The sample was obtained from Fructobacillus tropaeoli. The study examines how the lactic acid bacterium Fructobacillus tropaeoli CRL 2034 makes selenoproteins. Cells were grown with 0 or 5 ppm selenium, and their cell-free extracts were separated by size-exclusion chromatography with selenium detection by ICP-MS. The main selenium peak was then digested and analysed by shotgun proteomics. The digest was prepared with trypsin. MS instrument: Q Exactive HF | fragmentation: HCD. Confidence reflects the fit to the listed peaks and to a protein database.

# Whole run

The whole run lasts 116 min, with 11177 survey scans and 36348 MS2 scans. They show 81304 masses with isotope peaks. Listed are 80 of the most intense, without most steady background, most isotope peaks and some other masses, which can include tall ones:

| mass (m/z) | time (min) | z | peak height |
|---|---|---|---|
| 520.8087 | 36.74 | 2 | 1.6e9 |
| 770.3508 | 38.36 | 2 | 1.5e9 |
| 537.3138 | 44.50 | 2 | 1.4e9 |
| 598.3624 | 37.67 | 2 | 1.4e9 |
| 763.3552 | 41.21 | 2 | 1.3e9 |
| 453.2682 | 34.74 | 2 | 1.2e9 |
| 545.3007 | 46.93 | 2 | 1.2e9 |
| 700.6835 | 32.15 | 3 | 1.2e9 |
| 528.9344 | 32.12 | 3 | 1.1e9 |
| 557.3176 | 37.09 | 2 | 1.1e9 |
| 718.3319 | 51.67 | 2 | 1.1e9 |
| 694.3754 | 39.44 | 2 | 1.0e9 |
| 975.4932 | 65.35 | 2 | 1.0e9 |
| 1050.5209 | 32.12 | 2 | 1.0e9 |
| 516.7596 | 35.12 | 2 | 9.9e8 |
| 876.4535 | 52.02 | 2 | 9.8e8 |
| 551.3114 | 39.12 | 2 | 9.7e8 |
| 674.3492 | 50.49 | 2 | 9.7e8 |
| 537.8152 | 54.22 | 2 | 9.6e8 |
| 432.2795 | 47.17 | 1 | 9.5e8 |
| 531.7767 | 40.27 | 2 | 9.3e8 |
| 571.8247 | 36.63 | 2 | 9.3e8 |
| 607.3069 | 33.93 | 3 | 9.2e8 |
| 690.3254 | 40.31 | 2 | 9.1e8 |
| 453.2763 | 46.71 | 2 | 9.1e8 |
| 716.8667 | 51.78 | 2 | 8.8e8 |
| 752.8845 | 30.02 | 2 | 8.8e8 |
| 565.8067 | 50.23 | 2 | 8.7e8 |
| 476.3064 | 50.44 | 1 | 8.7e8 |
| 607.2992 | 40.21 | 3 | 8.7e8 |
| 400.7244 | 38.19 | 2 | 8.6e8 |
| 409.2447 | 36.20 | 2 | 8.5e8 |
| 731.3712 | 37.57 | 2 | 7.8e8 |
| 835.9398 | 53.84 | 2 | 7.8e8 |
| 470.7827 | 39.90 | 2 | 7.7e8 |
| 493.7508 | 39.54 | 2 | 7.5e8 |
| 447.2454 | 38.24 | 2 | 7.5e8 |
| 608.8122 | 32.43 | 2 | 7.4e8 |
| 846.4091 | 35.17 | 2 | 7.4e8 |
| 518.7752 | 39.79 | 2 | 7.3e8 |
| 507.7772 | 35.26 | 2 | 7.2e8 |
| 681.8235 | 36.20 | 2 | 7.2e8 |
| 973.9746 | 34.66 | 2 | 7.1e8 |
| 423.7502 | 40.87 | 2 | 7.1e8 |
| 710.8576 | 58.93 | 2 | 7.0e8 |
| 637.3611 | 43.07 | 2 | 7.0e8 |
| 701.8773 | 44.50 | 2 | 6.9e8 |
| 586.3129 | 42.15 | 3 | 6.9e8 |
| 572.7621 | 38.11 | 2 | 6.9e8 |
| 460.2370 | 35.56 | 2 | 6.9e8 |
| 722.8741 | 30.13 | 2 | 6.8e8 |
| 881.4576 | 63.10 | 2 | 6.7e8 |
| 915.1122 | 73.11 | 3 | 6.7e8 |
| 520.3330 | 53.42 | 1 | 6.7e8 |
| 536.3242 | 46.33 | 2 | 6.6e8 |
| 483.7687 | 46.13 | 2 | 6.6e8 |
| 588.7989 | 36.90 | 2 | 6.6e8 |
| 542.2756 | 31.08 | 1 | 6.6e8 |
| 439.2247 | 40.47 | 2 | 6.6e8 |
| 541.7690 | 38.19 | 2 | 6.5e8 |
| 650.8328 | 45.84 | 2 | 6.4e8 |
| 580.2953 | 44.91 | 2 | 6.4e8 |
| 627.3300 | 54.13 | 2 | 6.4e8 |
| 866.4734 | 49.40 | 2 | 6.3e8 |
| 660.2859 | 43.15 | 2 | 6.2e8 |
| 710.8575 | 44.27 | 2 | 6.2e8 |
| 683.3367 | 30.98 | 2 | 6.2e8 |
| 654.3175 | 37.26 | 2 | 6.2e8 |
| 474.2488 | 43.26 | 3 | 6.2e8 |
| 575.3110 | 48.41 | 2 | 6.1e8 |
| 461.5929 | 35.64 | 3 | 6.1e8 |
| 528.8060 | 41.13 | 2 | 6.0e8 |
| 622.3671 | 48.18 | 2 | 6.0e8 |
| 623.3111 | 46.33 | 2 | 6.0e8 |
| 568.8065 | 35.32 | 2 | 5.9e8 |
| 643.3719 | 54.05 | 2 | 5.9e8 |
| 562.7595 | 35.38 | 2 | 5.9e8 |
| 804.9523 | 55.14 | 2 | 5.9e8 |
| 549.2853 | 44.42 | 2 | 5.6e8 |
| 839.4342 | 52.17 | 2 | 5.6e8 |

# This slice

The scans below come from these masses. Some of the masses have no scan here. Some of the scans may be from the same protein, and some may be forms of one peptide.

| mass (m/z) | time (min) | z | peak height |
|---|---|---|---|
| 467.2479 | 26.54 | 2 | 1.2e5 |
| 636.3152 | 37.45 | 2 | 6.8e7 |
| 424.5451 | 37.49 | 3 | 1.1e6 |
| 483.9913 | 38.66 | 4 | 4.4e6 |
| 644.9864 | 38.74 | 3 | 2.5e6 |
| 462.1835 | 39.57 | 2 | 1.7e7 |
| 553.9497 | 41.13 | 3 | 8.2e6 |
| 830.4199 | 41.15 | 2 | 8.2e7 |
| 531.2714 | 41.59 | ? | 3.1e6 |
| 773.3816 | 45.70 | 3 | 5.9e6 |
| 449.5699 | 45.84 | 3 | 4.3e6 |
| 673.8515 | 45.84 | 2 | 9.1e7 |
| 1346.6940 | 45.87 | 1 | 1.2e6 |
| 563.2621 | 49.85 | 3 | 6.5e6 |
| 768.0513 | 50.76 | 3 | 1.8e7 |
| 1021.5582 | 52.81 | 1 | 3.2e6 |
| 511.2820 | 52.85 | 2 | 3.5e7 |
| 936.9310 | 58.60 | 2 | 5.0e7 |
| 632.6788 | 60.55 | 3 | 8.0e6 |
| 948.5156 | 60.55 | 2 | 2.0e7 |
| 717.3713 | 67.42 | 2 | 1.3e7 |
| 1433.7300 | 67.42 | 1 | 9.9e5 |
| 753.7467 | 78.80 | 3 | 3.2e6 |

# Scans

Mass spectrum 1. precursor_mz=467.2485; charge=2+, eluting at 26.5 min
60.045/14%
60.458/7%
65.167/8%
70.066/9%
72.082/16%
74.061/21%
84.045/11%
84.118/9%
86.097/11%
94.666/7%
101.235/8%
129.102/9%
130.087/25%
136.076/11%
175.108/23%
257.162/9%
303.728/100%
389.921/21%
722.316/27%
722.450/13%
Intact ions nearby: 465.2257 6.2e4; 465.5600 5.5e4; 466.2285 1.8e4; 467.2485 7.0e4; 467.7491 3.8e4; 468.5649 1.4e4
Assignment: unidentified

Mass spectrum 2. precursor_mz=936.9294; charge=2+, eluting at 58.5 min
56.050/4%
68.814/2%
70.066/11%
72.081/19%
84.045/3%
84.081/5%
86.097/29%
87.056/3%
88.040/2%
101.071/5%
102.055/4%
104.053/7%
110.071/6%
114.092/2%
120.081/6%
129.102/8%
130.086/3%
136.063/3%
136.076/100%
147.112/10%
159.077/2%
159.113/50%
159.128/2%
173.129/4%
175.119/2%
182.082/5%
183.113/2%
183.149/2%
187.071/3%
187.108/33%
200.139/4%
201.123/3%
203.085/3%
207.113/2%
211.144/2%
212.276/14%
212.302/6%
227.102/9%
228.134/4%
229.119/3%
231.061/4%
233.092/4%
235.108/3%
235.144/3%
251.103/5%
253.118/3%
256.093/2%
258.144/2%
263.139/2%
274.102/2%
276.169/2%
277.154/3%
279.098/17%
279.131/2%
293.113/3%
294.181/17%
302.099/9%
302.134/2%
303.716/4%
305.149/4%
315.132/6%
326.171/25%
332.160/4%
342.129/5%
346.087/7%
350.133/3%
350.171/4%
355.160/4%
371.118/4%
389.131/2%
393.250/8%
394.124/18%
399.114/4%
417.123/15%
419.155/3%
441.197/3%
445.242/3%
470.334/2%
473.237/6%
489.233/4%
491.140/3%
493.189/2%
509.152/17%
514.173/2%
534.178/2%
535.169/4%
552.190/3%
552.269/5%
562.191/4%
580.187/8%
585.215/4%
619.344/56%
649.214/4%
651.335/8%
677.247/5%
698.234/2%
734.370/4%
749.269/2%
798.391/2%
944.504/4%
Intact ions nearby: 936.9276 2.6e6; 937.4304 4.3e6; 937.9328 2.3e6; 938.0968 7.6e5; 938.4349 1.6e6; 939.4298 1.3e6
Assignment: SVYDDDAYPIDPEVFK (0.99)
Source protein: GMP synthase [glutamine-hydrolyzing] (guaA, A0ABN9YSB5)
Labelled peaks: {"70.066": "Imm-P", "72.081": "Imm-V", "84.045": "Imm-E-H2O", "84.081": "Imm-K-NH3", "86.097": "Imm-L/I", "88.040": "Imm-D", "102.055": "Imm-E", "120.081": "Imm-F", "129.102": "y_1-H2O", "130.086": "y_1-NH3", "136.076": "Imm-Y", "147.112": "y_1", "159.077": "int. DA-CO", "159.113": "a_2", "183.149": "int. PI-CO", "187.071": "int. DA", "187.108": "b_2", "201.123": "int. ID-CO", "207.113": "int. AY-CO", "211.144": "int. PI", "227.102": "int. PE", "229.119": "int. ID", "231.061": "int. DD", "235.108": "int. AY", "235.144": "int. VY-CO", "251.103": "int. YD-CO", "263.139": "int. VY", "276.169": "y_2-H2O", "277.154": "y_2-NH3", "279.098": "int. YD", "294.181": "y_2", "302.099": "int. DDA", "326.171": "int. PID", "332.160": "b_3-H2O", "342.129": "int. DPE", "346.087": "int. DDD", "350.133": "int. DAY", "350.171": "b_3", "393.250": "y_3", "394.124": "int. YDD", "417.123": "int. DDDA", "441.197": "int. DPEV", "445.242": "int. AYPI", "473.237": "int. PEVF", "489.233": "int. YPID", "493.189": "int. VYDD", "509.152": "int. YDDD", "552.269": "int. PIDPE", "619.344": "y_5", "651.335": "int. PIDPEV", "677.247": "b_6-H2O", "734.370": "y_6", "944.504": "y_8"}

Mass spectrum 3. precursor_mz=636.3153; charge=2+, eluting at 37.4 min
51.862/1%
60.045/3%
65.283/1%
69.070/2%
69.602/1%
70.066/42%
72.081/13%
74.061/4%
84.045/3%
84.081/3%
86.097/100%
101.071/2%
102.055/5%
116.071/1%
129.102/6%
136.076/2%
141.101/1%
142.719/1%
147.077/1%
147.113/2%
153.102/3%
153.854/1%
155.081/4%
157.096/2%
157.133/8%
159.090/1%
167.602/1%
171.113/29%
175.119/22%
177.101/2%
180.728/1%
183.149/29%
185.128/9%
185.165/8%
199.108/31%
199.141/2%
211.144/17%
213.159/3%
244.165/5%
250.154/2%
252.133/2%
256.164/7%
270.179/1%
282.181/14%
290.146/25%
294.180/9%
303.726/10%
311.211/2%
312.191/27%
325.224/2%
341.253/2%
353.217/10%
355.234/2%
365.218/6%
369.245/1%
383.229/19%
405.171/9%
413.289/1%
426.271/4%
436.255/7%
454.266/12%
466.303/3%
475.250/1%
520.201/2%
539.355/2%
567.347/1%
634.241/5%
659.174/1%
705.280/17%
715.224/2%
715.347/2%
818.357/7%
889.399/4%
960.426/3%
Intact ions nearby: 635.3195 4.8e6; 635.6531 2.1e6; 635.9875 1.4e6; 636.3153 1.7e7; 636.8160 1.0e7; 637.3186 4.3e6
Assignment: TPIAAIANDDDR (0.99)
Source protein: GMP synthase [glutamine-hydrolyzing] (guaA, A0ABN9YSB5)
Labelled peaks: {"70.066": "Imm-P", "74.061": "a_1", "86.097": "Imm-L/I", "157.133": "int. IA-CO", "171.113": "a_2", "175.119": "y_1", "183.149": "int. PI-CO", "185.128": "int. IA", "199.108": "b_2", "211.144": "int. PI", "256.164": "int. IAA", "282.181": "int. PIA", "290.146": "y_2", "294.180": "b_3-H2O", "312.191": "b_3", "353.217": "int. PIAA", "355.234": "a_4", "365.218": "b_4-H2O", "383.229": "b_4", "405.171": "y_3", "426.271": "a_5", "436.255": "b_5-H2O", "454.266": "b_5", "466.303": "int. PIAAI", "520.201": "y_4", "539.355": "a_6", "567.347": "b_6", "634.241": "y_5", "705.280": "y_6", "818.357": "y_7", "889.399": "y_8"}

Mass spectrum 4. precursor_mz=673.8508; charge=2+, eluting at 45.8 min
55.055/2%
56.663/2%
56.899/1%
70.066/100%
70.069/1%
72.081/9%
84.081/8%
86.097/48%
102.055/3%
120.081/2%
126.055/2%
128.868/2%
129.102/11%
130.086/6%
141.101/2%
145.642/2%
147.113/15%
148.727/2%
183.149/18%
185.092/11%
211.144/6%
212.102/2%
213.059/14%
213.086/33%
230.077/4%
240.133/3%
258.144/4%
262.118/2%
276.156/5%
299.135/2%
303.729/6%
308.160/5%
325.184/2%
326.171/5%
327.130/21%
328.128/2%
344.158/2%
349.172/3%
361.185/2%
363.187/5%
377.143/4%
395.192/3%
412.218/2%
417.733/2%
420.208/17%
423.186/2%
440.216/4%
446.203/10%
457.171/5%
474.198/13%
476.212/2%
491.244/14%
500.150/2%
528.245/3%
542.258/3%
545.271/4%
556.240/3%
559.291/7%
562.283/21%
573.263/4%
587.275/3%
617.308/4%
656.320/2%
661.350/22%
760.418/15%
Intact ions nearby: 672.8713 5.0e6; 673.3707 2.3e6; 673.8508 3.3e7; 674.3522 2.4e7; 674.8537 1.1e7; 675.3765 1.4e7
Assignment: LPDNFVVAAGSEK (0.99)
Source protein: GMP synthase [glutamine-hydrolyzing] (guaA, A0ABN9YSB5)
Labelled peaks: {"70.066": "Imm-P", "72.081": "Imm-V", "84.081": "Imm-K-NH3", "86.097": "Imm-L/I", "102.055": "Imm-E", "120.081": "Imm-F", "129.102": "y_1-H2O", "130.086": "y_1-NH3", "147.113": "y_1", "183.149": "a_2", "185.092": "int. PD-CO", "211.144": "b_2", "213.086": "int. PD", "230.077": "int. DN", "258.144": "y_2-H2O", "262.118": "int. NF", "276.156": "y_2", "308.160": "b_3-H2O", "326.171": "b_3", "327.130": "int. PDN", "361.185": "int. NFV", "363.187": "y_3", "377.143": "int. DNF", "412.218": "a_4", "420.208": "y_4", "423.186": "b_4-NH3", "440.216": "b_4", "474.198": "int. PDNF", "476.212": "int. DNFV", "491.244": "y_5", "562.283": "y_6", "573.263": "int. PDNFV", "587.275": "b_5", "617.308": "y_12²⁺", "661.350": "y_7", "760.418": "y_8"}

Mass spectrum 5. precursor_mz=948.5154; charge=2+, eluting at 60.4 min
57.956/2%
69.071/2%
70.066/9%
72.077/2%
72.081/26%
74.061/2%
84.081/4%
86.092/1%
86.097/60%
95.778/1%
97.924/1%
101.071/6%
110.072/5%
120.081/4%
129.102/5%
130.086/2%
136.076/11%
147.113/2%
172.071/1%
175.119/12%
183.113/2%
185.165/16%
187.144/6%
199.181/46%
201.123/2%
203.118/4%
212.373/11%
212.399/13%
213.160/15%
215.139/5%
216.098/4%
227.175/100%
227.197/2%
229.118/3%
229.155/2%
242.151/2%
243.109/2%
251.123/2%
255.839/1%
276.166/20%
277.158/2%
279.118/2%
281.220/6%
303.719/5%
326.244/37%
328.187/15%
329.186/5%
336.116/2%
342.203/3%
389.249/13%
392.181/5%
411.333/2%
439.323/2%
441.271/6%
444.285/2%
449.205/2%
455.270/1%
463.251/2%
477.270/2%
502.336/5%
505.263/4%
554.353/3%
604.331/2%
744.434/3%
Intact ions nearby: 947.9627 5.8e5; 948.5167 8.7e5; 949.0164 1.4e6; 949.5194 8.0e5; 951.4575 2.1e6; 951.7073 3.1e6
Assignment: ILVLDYGSQYNQLITR (0.99)
Source protein: GMP synthase [glutamine-hydrolyzing] (guaA, A0ABN9YSB5)
Labelled peaks: {"72.081": "Imm-V", "74.061": "Imm-T", "86.097": "Imm-L/I", "101.071": "Imm-Q", "136.076": "Imm-Y", "175.119": "y_1", "185.165": "int. LV-CO", "187.144": "int. IT-CO", "199.181": "a_2", "201.123": "int. LD-CO", "213.160": "int. LV", "215.139": "int. IT", "216.098": "int. SQ", "227.175": "b_2", "229.118": "int. LD", "242.151": "int. QL", "243.109": "int. NQ", "276.166": "y_2", "326.244": "b_3", "328.187": "int. VLD", "336.116": "int. DYG", "389.249": "y_3", "392.181": "int. LDY", "411.333": "a_4", "439.323": "b_4", "441.271": "int. LVLD", "449.205": "int. LDYG", "502.336": "y_4", "554.353": "b_5", "744.434": "y_6"}

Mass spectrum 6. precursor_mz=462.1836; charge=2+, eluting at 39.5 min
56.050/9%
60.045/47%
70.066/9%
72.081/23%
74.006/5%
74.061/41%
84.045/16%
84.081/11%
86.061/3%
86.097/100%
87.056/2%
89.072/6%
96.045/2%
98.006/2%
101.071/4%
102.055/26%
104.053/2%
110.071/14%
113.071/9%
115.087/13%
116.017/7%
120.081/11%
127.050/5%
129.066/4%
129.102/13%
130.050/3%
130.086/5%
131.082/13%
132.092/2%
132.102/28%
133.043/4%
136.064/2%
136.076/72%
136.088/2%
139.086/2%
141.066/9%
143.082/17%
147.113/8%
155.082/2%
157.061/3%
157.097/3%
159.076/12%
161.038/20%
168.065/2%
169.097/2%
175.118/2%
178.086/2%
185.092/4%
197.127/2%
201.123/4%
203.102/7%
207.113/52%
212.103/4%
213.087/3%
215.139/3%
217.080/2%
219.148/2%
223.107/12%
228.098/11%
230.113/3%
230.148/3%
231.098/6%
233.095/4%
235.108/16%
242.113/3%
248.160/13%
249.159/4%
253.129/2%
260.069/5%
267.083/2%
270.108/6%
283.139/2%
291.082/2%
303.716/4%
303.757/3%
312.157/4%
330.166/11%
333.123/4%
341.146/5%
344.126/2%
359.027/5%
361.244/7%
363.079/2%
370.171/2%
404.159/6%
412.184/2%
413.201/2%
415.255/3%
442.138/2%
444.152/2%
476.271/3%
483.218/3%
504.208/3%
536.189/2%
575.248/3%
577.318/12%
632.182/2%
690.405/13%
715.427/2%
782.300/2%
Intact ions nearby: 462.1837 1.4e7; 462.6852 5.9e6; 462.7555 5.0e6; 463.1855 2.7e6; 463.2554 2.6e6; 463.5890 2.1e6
Assignment: no peptide assigned

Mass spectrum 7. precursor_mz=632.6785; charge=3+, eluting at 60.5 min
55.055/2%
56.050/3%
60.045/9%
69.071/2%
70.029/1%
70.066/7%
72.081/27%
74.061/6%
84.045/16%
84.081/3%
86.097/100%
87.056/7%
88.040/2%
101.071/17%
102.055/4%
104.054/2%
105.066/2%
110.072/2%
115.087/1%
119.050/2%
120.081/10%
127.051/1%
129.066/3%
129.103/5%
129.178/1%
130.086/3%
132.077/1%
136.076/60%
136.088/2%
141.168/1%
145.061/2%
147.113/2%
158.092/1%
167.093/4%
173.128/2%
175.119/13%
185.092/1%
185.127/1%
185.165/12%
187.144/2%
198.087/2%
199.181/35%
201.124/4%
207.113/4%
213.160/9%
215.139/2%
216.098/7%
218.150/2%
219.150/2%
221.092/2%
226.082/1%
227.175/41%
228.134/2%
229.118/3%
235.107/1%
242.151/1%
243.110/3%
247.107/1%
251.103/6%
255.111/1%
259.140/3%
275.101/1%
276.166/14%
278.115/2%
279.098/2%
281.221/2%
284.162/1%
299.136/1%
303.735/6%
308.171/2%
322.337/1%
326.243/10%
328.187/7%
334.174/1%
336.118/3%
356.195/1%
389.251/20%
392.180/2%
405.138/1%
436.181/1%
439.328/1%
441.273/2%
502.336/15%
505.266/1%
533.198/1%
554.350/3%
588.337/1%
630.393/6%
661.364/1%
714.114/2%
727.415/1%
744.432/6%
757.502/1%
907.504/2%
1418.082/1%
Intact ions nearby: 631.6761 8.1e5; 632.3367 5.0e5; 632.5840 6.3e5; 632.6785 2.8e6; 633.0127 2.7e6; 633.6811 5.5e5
The same neutral mass as scan 5, in a different charge state and at about the same time. Shared peaks include that scan's b_3, b_4, b_5, y_1, y_2, y_3, y_4 and y_6.
Assignment: ILVLDYGSQYNQLITR (0.99)
Source protein: GMP synthase [glutamine-hydrolyzing] (guaA, A0ABN9YSB5)
Labelled peaks: {"60.045": "Imm-S", "72.081": "Imm-V", "74.061": "Imm-T", "84.045": "Imm-Q-NH3", "86.097": "Imm-L/I", "87.056": "Imm-N", "88.040": "Imm-D", "101.071": "Imm-Q", "127.051": "int. GS-H2O", "136.076": "Imm-Y", "145.061": "int. GS", "158.092": "y_1-NH3", "175.119": "y_1", "185.165": "int. LV-CO", "187.144": "int. IT-CO", "198.087": "int. SQ-H2O", "199.181": "a_2", "201.124": "int. LD-CO", "213.160": "int. LV", "215.139": "int. IT", "216.098": "int. SQ", "221.092": "int. YG", "227.175": "b_2", "229.118": "int. LD", "242.151": "int. QL", "243.110": "int. NQ", "251.103": "int. DY-CO", "259.140": "y_2-NH3", "276.166": "y_2", "278.115": "int. YN", "279.098": "int. DY", "326.243": "b_3", "328.187": "int. VLD", "336.118": "int. DYG", "356.195": "int. NQL", "389.251": "y_3", "392.180": "int. LDY", "436.181": "int. YGSQ", "439.328": "b_4", "441.273": "int. LVLD", "502.336": "y_4", "554.350": "b_5", "630.393": "y_5", "727.415": "y_6-NH3", "744.432": "y_6", "907.504": "y_7"}

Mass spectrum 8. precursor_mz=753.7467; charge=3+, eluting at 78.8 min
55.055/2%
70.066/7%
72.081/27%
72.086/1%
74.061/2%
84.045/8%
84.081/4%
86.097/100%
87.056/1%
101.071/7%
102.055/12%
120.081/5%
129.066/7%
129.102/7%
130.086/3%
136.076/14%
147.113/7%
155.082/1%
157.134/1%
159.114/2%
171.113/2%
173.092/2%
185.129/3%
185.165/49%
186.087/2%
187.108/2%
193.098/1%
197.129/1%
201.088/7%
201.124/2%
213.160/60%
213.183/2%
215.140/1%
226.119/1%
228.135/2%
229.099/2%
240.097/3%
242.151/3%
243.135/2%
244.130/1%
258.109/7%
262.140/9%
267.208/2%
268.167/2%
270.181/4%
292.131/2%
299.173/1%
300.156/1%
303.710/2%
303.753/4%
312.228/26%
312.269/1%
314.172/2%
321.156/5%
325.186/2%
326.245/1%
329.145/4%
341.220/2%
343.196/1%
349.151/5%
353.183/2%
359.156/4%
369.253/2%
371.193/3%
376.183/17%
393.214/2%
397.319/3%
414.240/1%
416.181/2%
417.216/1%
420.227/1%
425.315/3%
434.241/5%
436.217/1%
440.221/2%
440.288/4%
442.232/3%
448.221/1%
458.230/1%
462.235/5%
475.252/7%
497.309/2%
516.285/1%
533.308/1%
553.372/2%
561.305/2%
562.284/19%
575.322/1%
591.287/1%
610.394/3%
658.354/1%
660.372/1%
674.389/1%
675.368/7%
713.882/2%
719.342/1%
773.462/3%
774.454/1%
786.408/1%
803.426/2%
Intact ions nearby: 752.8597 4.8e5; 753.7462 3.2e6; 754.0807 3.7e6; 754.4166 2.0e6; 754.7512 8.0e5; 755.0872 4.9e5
Assignment: no peptide assigned

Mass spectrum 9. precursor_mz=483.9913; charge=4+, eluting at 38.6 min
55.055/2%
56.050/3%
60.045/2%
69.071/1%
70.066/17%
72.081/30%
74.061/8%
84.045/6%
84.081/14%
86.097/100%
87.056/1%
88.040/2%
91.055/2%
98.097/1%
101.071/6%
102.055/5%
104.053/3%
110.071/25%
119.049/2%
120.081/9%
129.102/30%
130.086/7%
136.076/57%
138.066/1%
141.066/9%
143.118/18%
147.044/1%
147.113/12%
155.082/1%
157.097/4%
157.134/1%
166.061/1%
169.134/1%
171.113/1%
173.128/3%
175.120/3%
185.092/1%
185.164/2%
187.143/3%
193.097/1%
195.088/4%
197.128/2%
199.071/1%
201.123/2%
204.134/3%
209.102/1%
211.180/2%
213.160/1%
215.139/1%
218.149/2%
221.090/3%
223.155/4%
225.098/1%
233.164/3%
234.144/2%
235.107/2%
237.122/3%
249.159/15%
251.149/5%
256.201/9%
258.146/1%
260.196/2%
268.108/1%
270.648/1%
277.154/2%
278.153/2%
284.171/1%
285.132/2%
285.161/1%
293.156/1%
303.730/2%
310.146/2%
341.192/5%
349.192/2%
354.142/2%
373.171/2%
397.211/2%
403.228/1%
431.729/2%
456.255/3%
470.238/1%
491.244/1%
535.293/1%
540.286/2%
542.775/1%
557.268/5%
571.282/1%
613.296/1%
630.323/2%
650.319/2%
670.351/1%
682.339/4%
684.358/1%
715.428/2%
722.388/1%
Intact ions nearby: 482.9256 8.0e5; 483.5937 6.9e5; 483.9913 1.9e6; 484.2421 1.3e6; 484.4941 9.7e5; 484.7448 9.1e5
Assignment: LYGVQFHSETTLSEHGK (0.99)
Source protein: GMP synthase [glutamine-hydrolyzing] (guaA, A0ABN9YSB5)
Labelled peaks: {"60.045": "Imm-S", "72.081": "Imm-V", "74.061": "y_1²⁺", "84.045": "Imm-E-H2O", "84.081": "Imm-K-NH3", "86.097": "Imm-L/I", "101.071": "Imm-Q", "102.055": "Imm-E", "110.071": "Imm-H", "120.081": "Imm-F", "129.102": "y_1-H2O", "130.086": "y_1-NH3", "136.076": "Imm-Y", "147.113": "y_1", "157.097": "int. GV", "173.128": "int. LS-CO", "187.143": "int. TL-CO", "193.097": "int. YG-CO", "195.088": "int. HG", "197.128": "int. TL-H2O", "201.123": "int. LS", "204.134": "y_2", "215.139": "int. TL", "221.090": "int. YG", "225.098": "int. HS", "249.159": "a_2", "277.154": "b_2", "285.132": "int. FH", "341.192": "y_3", "354.142": "int. HSE", "470.238": "y_4", "557.268": "y_5", "613.296": "y_11²⁺", "670.351": "y_6"}
Likely interfering peptide: ANKQELIDSVAMK/3 at m/z 482.93, with y_2 278.153, y_3 349.192, y_5 535.293, b_5 571.282, y_6 650.319

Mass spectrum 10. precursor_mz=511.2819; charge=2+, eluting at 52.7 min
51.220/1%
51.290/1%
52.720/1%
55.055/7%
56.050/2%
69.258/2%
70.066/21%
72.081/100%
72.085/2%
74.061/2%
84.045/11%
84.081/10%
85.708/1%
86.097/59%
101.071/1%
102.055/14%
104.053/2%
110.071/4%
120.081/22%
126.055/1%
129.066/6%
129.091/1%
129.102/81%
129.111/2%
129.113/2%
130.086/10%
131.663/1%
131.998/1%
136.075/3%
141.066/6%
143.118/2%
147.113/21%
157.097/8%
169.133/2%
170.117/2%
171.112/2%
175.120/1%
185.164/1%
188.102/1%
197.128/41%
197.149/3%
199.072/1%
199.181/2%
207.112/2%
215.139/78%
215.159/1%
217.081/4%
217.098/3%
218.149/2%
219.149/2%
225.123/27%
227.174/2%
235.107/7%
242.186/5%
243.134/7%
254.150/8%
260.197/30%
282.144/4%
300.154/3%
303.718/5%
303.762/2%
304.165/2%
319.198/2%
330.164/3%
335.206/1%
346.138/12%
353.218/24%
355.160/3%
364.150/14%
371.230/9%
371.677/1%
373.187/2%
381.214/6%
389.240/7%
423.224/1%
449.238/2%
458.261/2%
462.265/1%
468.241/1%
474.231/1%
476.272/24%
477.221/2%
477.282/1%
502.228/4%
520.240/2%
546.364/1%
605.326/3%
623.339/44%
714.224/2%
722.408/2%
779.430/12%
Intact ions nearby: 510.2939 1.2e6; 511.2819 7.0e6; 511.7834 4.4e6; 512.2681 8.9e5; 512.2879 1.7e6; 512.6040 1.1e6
Assignment: ELGVFSELK (0.99)
Source protein: GMP synthase [glutamine-hydrolyzing] (guaA, A0ABN9YSB5)
Labelled peaks: {"72.081": "Imm-V", "84.045": "Imm-E-H2O", "84.081": "Imm-K-NH3", "86.097": "Imm-L/I", "102.055": "a_1", "120.081": "Imm-F", "129.102": "y_1-H2O", "130.086": "y_1-NH3", "143.118": "int. LG-CO", "147.113": "y_1", "157.097": "int. GV", "171.112": "int. LG", "199.072": "int. SE-H2O", "207.112": "int. FS-CO", "215.139": "a_2", "217.081": "int. SE", "217.098": "int. FS-H2O", "225.123": "b_2-H2O", "235.107": "int. FS", "242.186": "y_2-H2O", "243.134": "b_2", "260.197": "y_2", "282.144": "b_3-H2O", "300.154": "b_3", "304.165": "int. GVF", "330.164": "int. SEL", "346.138": "int. FSE-H2O", "364.150": "int. FSE", "371.230": "y_3-H2O", "381.214": "b_4-H2O", "389.240": "y_3", "458.261": "y_4-H2O", "476.272": "y_4", "605.326": "y_5-H2O", "623.339": "y_5", "722.408": "y_6", "779.430": "y_7"}

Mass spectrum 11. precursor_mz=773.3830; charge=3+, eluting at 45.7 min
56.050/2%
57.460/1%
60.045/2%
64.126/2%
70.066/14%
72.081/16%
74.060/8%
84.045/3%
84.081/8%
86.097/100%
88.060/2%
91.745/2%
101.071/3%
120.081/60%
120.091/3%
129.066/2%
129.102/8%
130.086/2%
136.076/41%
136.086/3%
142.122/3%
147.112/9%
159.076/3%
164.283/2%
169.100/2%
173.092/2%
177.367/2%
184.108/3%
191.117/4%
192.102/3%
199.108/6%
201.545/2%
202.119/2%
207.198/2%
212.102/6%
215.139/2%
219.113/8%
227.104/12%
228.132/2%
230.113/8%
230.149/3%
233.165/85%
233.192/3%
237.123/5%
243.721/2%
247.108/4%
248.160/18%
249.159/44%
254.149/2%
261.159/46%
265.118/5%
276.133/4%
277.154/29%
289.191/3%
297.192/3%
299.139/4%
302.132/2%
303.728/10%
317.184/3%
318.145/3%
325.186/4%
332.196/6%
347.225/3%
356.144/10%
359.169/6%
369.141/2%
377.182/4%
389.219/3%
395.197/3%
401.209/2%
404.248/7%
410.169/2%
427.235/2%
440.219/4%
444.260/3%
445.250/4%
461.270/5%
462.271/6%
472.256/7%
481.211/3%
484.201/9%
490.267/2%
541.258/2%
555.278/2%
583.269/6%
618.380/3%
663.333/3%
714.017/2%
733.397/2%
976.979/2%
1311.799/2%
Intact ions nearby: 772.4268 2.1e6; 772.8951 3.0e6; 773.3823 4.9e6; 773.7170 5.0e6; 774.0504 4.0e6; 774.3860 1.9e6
Assignment: LFAGTPEEQVVLM[+15.9949]SHSDNVTK (0.90)
Source protein: GMP synthase [glutamine-hydrolyzing] (guaA, A0ABN9YSB5)
Labelled peaks: {"60.045": "Imm-S", "70.066": "Imm-P", "72.081": "Imm-V", "74.060": "y_1²⁺", "84.045": "Imm-E-H2O", "84.081": "Imm-K-NH3", "86.097": "Imm-L/I", "101.071": "Imm-Q", "120.081": "Imm-F", "129.066": "int. AG", "129.102": "y_1-H2O", "130.086": "y_1-NH3", "147.112": "y_1", "159.076": "int. GT", "191.117": "int. FA-CO", "199.108": "int. TP", "212.102": "int. AGT-H2O", "219.113": "int. FA", "227.104": "int. PE", "228.132": "int. QV", "230.113": "int. AGT", "230.149": "y_2-H2O", "233.165": "a_2", "248.160": "y_2", "261.159": "b_2", "276.133": "int. FAG", "332.196": "b_3", "347.225": "y_3", "356.144": "int. PEE", "377.182": "int. FAGT", "389.219": "b_4", "461.270": "y_4", "462.271": "a_5", "472.256": "b_5-H2O", "484.201": "int. PEEQ", "490.267": "b_5", "583.269": "int. PEEQV", "663.333": "y_6"}

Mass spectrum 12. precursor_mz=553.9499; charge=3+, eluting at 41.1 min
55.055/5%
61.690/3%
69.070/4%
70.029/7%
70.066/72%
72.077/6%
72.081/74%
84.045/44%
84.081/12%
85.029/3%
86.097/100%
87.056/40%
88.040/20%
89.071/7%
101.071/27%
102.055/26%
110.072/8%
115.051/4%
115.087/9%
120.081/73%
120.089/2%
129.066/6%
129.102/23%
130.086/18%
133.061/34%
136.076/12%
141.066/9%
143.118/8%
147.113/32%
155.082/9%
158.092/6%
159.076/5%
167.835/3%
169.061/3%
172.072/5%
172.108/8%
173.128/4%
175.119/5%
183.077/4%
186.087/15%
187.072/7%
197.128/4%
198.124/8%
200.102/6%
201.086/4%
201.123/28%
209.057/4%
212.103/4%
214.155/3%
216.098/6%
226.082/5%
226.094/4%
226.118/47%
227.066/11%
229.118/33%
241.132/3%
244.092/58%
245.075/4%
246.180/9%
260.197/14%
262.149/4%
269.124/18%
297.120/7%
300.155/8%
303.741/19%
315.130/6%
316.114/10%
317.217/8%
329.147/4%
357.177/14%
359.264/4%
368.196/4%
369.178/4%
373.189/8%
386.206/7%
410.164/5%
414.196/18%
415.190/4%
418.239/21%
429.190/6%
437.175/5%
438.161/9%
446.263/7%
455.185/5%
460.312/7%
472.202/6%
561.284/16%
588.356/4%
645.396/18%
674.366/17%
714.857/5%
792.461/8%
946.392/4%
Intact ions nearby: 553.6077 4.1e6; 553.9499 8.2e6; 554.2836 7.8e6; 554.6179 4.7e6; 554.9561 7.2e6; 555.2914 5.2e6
Assignment: VEANPGNGEFGQTVIK (0.99)
Source protein: GMP synthase [glutamine-hydrolyzing] (guaA, A0ABN9YSB5)
Labelled peaks: {"70.066": "Imm-P", "72.081": "Imm-V", "84.045": "Imm-E-H2O", "84.081": "Imm-K-NH3", "86.097": "Imm-L/I", "87.056": "Imm-N", "101.071": "Imm-Q", "102.055": "Imm-E", "120.081": "Imm-F", "129.102": "y_1-H2O", "130.086": "y_1-NH3", "147.113": "y_1", "201.123": "a_2", "229.118": "b_2", "260.197": "y_2", "269.124": "int. NPG", "297.120": "int. EAN-H2O", "300.155": "b_3", "315.130": "int. EAN", "359.264": "y_3", "386.206": "a_4", "414.196": "b_4", "455.185": "int. PGNGE", "460.312": "y_4", "645.396": "y_6", "792.461": "y_7"}

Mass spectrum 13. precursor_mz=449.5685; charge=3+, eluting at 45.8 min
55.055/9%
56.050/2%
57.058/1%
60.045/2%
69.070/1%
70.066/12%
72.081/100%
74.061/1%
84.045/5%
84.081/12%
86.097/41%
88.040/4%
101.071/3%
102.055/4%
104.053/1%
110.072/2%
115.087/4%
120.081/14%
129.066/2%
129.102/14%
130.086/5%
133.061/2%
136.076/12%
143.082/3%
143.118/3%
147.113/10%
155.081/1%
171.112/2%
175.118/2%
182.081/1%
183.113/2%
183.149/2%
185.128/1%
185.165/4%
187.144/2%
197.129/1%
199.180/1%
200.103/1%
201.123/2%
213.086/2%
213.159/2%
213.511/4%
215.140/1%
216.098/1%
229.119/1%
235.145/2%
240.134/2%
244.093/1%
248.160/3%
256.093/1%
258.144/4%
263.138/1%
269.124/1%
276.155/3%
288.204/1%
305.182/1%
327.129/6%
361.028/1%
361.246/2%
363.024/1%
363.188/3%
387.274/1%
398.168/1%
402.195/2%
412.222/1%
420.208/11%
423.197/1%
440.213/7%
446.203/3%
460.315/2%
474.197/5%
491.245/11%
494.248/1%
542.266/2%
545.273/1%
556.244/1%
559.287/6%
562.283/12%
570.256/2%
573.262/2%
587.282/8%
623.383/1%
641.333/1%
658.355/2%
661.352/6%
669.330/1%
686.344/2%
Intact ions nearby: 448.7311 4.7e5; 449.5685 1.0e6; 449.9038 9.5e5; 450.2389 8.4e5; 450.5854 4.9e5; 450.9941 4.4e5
Same neutral mass as scan 4, at another charge and at about the same time. Shared peaks include that scan's b_5, y_1, y_2, y_3, y_4, y_5, y_6 and y_7.
Assignment: LPDNFVVAAGSEK (0.99)
Source protein: GMP synthase [glutamine-hydrolyzing] (guaA, A0ABN9YSB5)
Labelled peaks: {"60.045": "Imm-S", "70.066": "Imm-P", "72.081": "Imm-V", "74.061": "y_1²⁺", "84.045": "Imm-E-H2O", "84.081": "Imm-K-NH3", "86.097": "Imm-L/I", "88.040": "Imm-D", "101.071": "int. AG-CO", "102.055": "Imm-E", "115.087": "int. AA-CO", "120.081": "Imm-F", "129.066": "int. AG", "129.102": "y_1-H2O", "130.086": "y_1-NH3", "143.082": "int. AA", "143.118": "int. VA-CO", "147.113": "y_1", "171.112": "int. VA", "183.149": "a_2", "200.103": "int. AAG", "213.086": "int. PD", "216.098": "int. AGS", "258.144": "y_2-H2O", "276.155": "y_2", "327.129": "int. PDN", "363.188": "y_3", "402.195": "y_4-H2O", "412.222": "a_4", "420.208": "y_4", "440.213": "b_4", "474.197": "int. PDNF", "491.245": "y_5", "559.287": "a_5", "562.283": "y_6", "570.256": "b_5-NH3", "573.262": "int. PDNFV", "587.282": "b_5", "658.355": "a_6", "661.352": "y_7", "669.330": "b_6-NH3", "686.344": "b_6"}

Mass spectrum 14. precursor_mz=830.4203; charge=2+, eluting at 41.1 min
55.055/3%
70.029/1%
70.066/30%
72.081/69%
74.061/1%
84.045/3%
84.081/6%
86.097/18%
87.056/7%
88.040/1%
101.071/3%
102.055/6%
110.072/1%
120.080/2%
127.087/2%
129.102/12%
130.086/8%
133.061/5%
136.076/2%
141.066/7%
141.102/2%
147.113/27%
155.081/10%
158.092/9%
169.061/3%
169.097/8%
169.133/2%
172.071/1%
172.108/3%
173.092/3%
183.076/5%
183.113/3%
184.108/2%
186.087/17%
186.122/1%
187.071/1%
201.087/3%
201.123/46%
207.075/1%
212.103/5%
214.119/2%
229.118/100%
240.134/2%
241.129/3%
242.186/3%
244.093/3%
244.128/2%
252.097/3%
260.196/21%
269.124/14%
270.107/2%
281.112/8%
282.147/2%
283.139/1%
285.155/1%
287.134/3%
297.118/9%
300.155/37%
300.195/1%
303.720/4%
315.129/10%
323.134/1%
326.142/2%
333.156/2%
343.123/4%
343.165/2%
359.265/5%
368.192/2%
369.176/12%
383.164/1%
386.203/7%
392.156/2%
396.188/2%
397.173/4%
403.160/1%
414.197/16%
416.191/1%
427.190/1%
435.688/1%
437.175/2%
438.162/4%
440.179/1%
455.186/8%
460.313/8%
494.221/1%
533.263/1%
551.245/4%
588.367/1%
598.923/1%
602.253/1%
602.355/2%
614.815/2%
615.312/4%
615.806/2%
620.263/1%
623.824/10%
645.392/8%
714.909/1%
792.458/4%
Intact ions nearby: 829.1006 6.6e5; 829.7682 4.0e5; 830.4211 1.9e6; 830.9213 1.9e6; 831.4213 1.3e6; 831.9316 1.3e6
The same neutral mass as scan 12, in a different charge state and at about the same time. Shared peaks include scan 12's b_3, b_4, y_1, y_2, y_3, y_4, y_6 and y_7.
Assignment: VEANPGNGEFGQTVIK (0.99)
Source protein: GMP synthase [glutamine-hydrolyzing] (guaA, A0ABN9YSB5)
Labelled peaks: {"70.066": "Imm-P", "72.081": "Imm-V", "74.061": "Imm-T", "84.045": "Imm-E-H2O", "84.081": "Imm-K-NH3", "86.097": "Imm-L/I", "87.056": "Imm-N", "101.071": "Imm-Q", "102.055": "Imm-E", "120.080": "Imm-F", "127.087": "int. PG-CO", "129.102": "y_1-H2O", "130.086": "y_1-NH3", "147.113": "y_1", "155.081": "int. PG", "158.092": "int. AN-CO", "169.061": "int. GE-H2O", "172.071": "int. GN", "173.092": "int. EA-CO", "183.076": "int. EA-H2O", "184.108": "int. NP-CO", "186.087": "int. AN", "187.071": "int. GE", "201.087": "int. EA", "201.123": "a_2", "212.103": "int. NP", "229.118": "b_2", "242.186": "y_2-H2O", "260.196": "y_2", "269.124": "int. NPG", "282.147": "b_3-H2O", "283.139": "int. ANP", "287.134": "int. GQT", "297.118": "int. EAN-H2O", "300.155": "b_3", "315.129": "int. EAN", "333.156": "int. FGQ", "359.265": "y_3", "383.164": "int. NPGN", "386.203": "a_4", "396.188": "b_4-H2O", "397.173": "b_4-NH3", "414.197": "b_4", "455.186": "int. PGNGE", "460.313": "y_4", "494.221": "b_5-NH3", "551.245": "b_6-NH3", "588.367": "y_5", "602.253": "int. PGNGEF", "614.815": "y_12-H2O²⁺", "615.312": "y_12-NH3²⁺", "623.824": "y_12²⁺", "645.392": "y_6", "792.458": "y_7"}

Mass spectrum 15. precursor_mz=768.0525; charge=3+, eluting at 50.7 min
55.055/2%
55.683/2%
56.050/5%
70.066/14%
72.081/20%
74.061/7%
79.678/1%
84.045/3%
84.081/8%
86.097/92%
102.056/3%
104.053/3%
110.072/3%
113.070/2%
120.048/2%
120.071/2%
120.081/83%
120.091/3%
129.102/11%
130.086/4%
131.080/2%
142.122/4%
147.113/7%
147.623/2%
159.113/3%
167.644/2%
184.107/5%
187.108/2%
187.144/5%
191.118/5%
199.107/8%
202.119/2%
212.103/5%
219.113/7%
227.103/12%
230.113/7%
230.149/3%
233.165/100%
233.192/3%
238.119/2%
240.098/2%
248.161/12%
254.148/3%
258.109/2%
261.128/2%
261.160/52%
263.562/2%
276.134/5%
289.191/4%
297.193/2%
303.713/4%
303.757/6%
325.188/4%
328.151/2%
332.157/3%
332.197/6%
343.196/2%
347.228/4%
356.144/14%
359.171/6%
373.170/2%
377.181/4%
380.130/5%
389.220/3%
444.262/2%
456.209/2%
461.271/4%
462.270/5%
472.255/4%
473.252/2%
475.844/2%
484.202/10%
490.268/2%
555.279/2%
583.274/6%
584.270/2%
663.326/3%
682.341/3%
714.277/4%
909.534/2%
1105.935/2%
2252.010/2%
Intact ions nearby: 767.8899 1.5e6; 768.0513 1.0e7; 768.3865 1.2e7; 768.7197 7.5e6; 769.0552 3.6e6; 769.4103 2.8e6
Relative to scan 11, the neutral mass is about 15.99 Da lighter. Recurring here: that scan's b_4, b_5, y_1, y_1²⁺, y_2, y_3, y_4 and y_6.
Assignment: LFAGTPEEQVVLMSHSDNVTK (0.90)
Source protein: GMP synthase [glutamine-hydrolyzing] (guaA, A0ABN9YSB5)
Labelled peaks: {"70.066": "Imm-P", "72.081": "Imm-V", "74.061": "y_1²⁺", "84.045": "Imm-E-H2O", "84.081": "Imm-K-NH3", "86.097": "Imm-L/I", "102.056": "Imm-E", "104.053": "Imm-M", "110.072": "Imm-H", "120.081": "Imm-F", "129.102": "y_1-H2O", "130.086": "y_1-NH3", "147.113": "y_1", "191.118": "int. FA-CO", "199.107": "int. TP", "212.103": "int. AGT-H2O", "219.113": "int. FA", "227.103": "int. PE", "230.113": "int. AGT", "230.149": "y_2-H2O", "233.165": "a_2", "240.098": "int. EQ-H2O", "248.161": "y_2", "258.109": "int. EQ", "261.160": "b_2", "276.134": "int. FAG", "328.151": "int. TPE", "332.197": "b_3", "347.228": "y_3", "356.144": "int. PEE", "377.181": "int. FAGT", "389.220": "b_4", "461.271": "y_4", "462.270": "a_5", "472.255": "b_5-H2O", "484.202": "int. PEEQ", "490.268": "b_5", "583.274": "int. PEEQV", "663.326": "y_6", "682.341": "int. PEEQVV"}

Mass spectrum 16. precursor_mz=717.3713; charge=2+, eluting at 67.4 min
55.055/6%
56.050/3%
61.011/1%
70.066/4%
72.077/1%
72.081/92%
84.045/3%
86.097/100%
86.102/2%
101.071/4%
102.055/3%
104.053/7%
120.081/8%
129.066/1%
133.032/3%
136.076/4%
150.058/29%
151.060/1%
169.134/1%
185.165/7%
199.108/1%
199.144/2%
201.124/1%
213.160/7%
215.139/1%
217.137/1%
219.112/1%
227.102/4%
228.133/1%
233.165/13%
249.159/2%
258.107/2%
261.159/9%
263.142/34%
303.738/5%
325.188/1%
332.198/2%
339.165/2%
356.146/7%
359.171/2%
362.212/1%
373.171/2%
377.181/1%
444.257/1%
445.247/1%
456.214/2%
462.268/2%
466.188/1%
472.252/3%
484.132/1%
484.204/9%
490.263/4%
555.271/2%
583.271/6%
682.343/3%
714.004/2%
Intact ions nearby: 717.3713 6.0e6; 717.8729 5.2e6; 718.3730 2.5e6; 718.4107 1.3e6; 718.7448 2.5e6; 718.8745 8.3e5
Compared with scan 15, this peptide measures about 868.41 Da lighter. Shared peaks include that scan's b_2, b_3 and b_5.
Assignment: LFAGTPEEQVVLM (0.99)
Source protein: GMP synthase [glutamine-hydrolyzing] (guaA, A0ABN9YSB5)
Labelled peaks: {"70.066": "Imm-P", "72.081": "Imm-V", "84.045": "Imm-E-H2O", "86.097": "Imm-L/I", "101.071": "Imm-Q", "102.055": "Imm-E", "104.053": "Imm-M", "120.081": "Imm-F", "129.066": "int. AG", "150.058": "y_1", "151.060": "y_1+i", "185.165": "int. VL-CO", "199.108": "int. TP", "199.144": "int. VV", "213.160": "int. VL", "219.112": "int. FA", "227.102": "int. PE", "228.133": "int. QV", "233.165": "a_2", "258.107": "int. EQ", "261.159": "b_2", "263.142": "y_2", "332.198": "b_3", "356.146": "int. PEE", "362.212": "y_3", "377.181": "int. FAGT", "462.268": "a_5", "472.252": "b_5-H2O", "484.204": "int. PEEQ", "490.263": "b_5", "583.271": "int. PEEQV", "682.343": "int. PEEQVV"}

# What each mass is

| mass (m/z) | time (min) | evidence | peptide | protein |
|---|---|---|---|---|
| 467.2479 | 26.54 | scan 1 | unknown | - |
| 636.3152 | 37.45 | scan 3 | TPIAAIANDDDR | guaA |
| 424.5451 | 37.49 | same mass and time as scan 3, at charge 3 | TPIAAIANDDDR | guaA |
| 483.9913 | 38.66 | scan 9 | LYGVQFHSETTLSEHGK | guaA |
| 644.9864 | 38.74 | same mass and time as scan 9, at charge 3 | LYGVQFHSETTLSEHGK | guaA |
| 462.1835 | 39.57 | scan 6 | unknown | - |
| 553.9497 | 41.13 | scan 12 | VEANPGNGEFGQTVIK | guaA |
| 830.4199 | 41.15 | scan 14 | VEANPGNGEFGQTVIK | guaA |
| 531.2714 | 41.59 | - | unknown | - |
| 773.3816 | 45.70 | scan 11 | LFAGTPEEQVVLM[+15.9949]SHSDNVTK | guaA |
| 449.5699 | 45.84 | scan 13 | LPDNFVVAAGSEK | guaA |
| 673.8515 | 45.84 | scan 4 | LPDNFVVAAGSEK | guaA |
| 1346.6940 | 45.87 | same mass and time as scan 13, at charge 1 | LPDNFVVAAGSEK | guaA |
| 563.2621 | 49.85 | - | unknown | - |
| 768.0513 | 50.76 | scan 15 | LFAGTPEEQVVLMSHSDNVTK | guaA |
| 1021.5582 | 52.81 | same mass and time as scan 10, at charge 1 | ELGVFSELK | guaA |
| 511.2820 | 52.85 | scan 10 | ELGVFSELK | guaA |
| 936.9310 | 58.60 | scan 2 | SVYDDDAYPIDPEVFK | guaA |
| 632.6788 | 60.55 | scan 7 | ILVLDYGSQYNQLITR | guaA |
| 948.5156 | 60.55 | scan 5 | ILVLDYGSQYNQLITR | guaA |
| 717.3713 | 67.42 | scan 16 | LFAGTPEEQVVLM | guaA |
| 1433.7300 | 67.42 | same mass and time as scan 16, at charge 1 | LFAGTPEEQVVLM | guaA |
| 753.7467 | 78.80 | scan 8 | unknown | - |

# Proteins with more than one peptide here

- Scans 2, 3, 4, 5, 7, 9, 10, 11, 12, 13, 14, 15 and 16: 9 peptides of GMP synthase [glutamine-hydrolyzing] (guaA, A0ABN9YSB5). These scans cover residues 8-23, 27-35, 60-75, 98-113 and 120-182 of its 513 residues.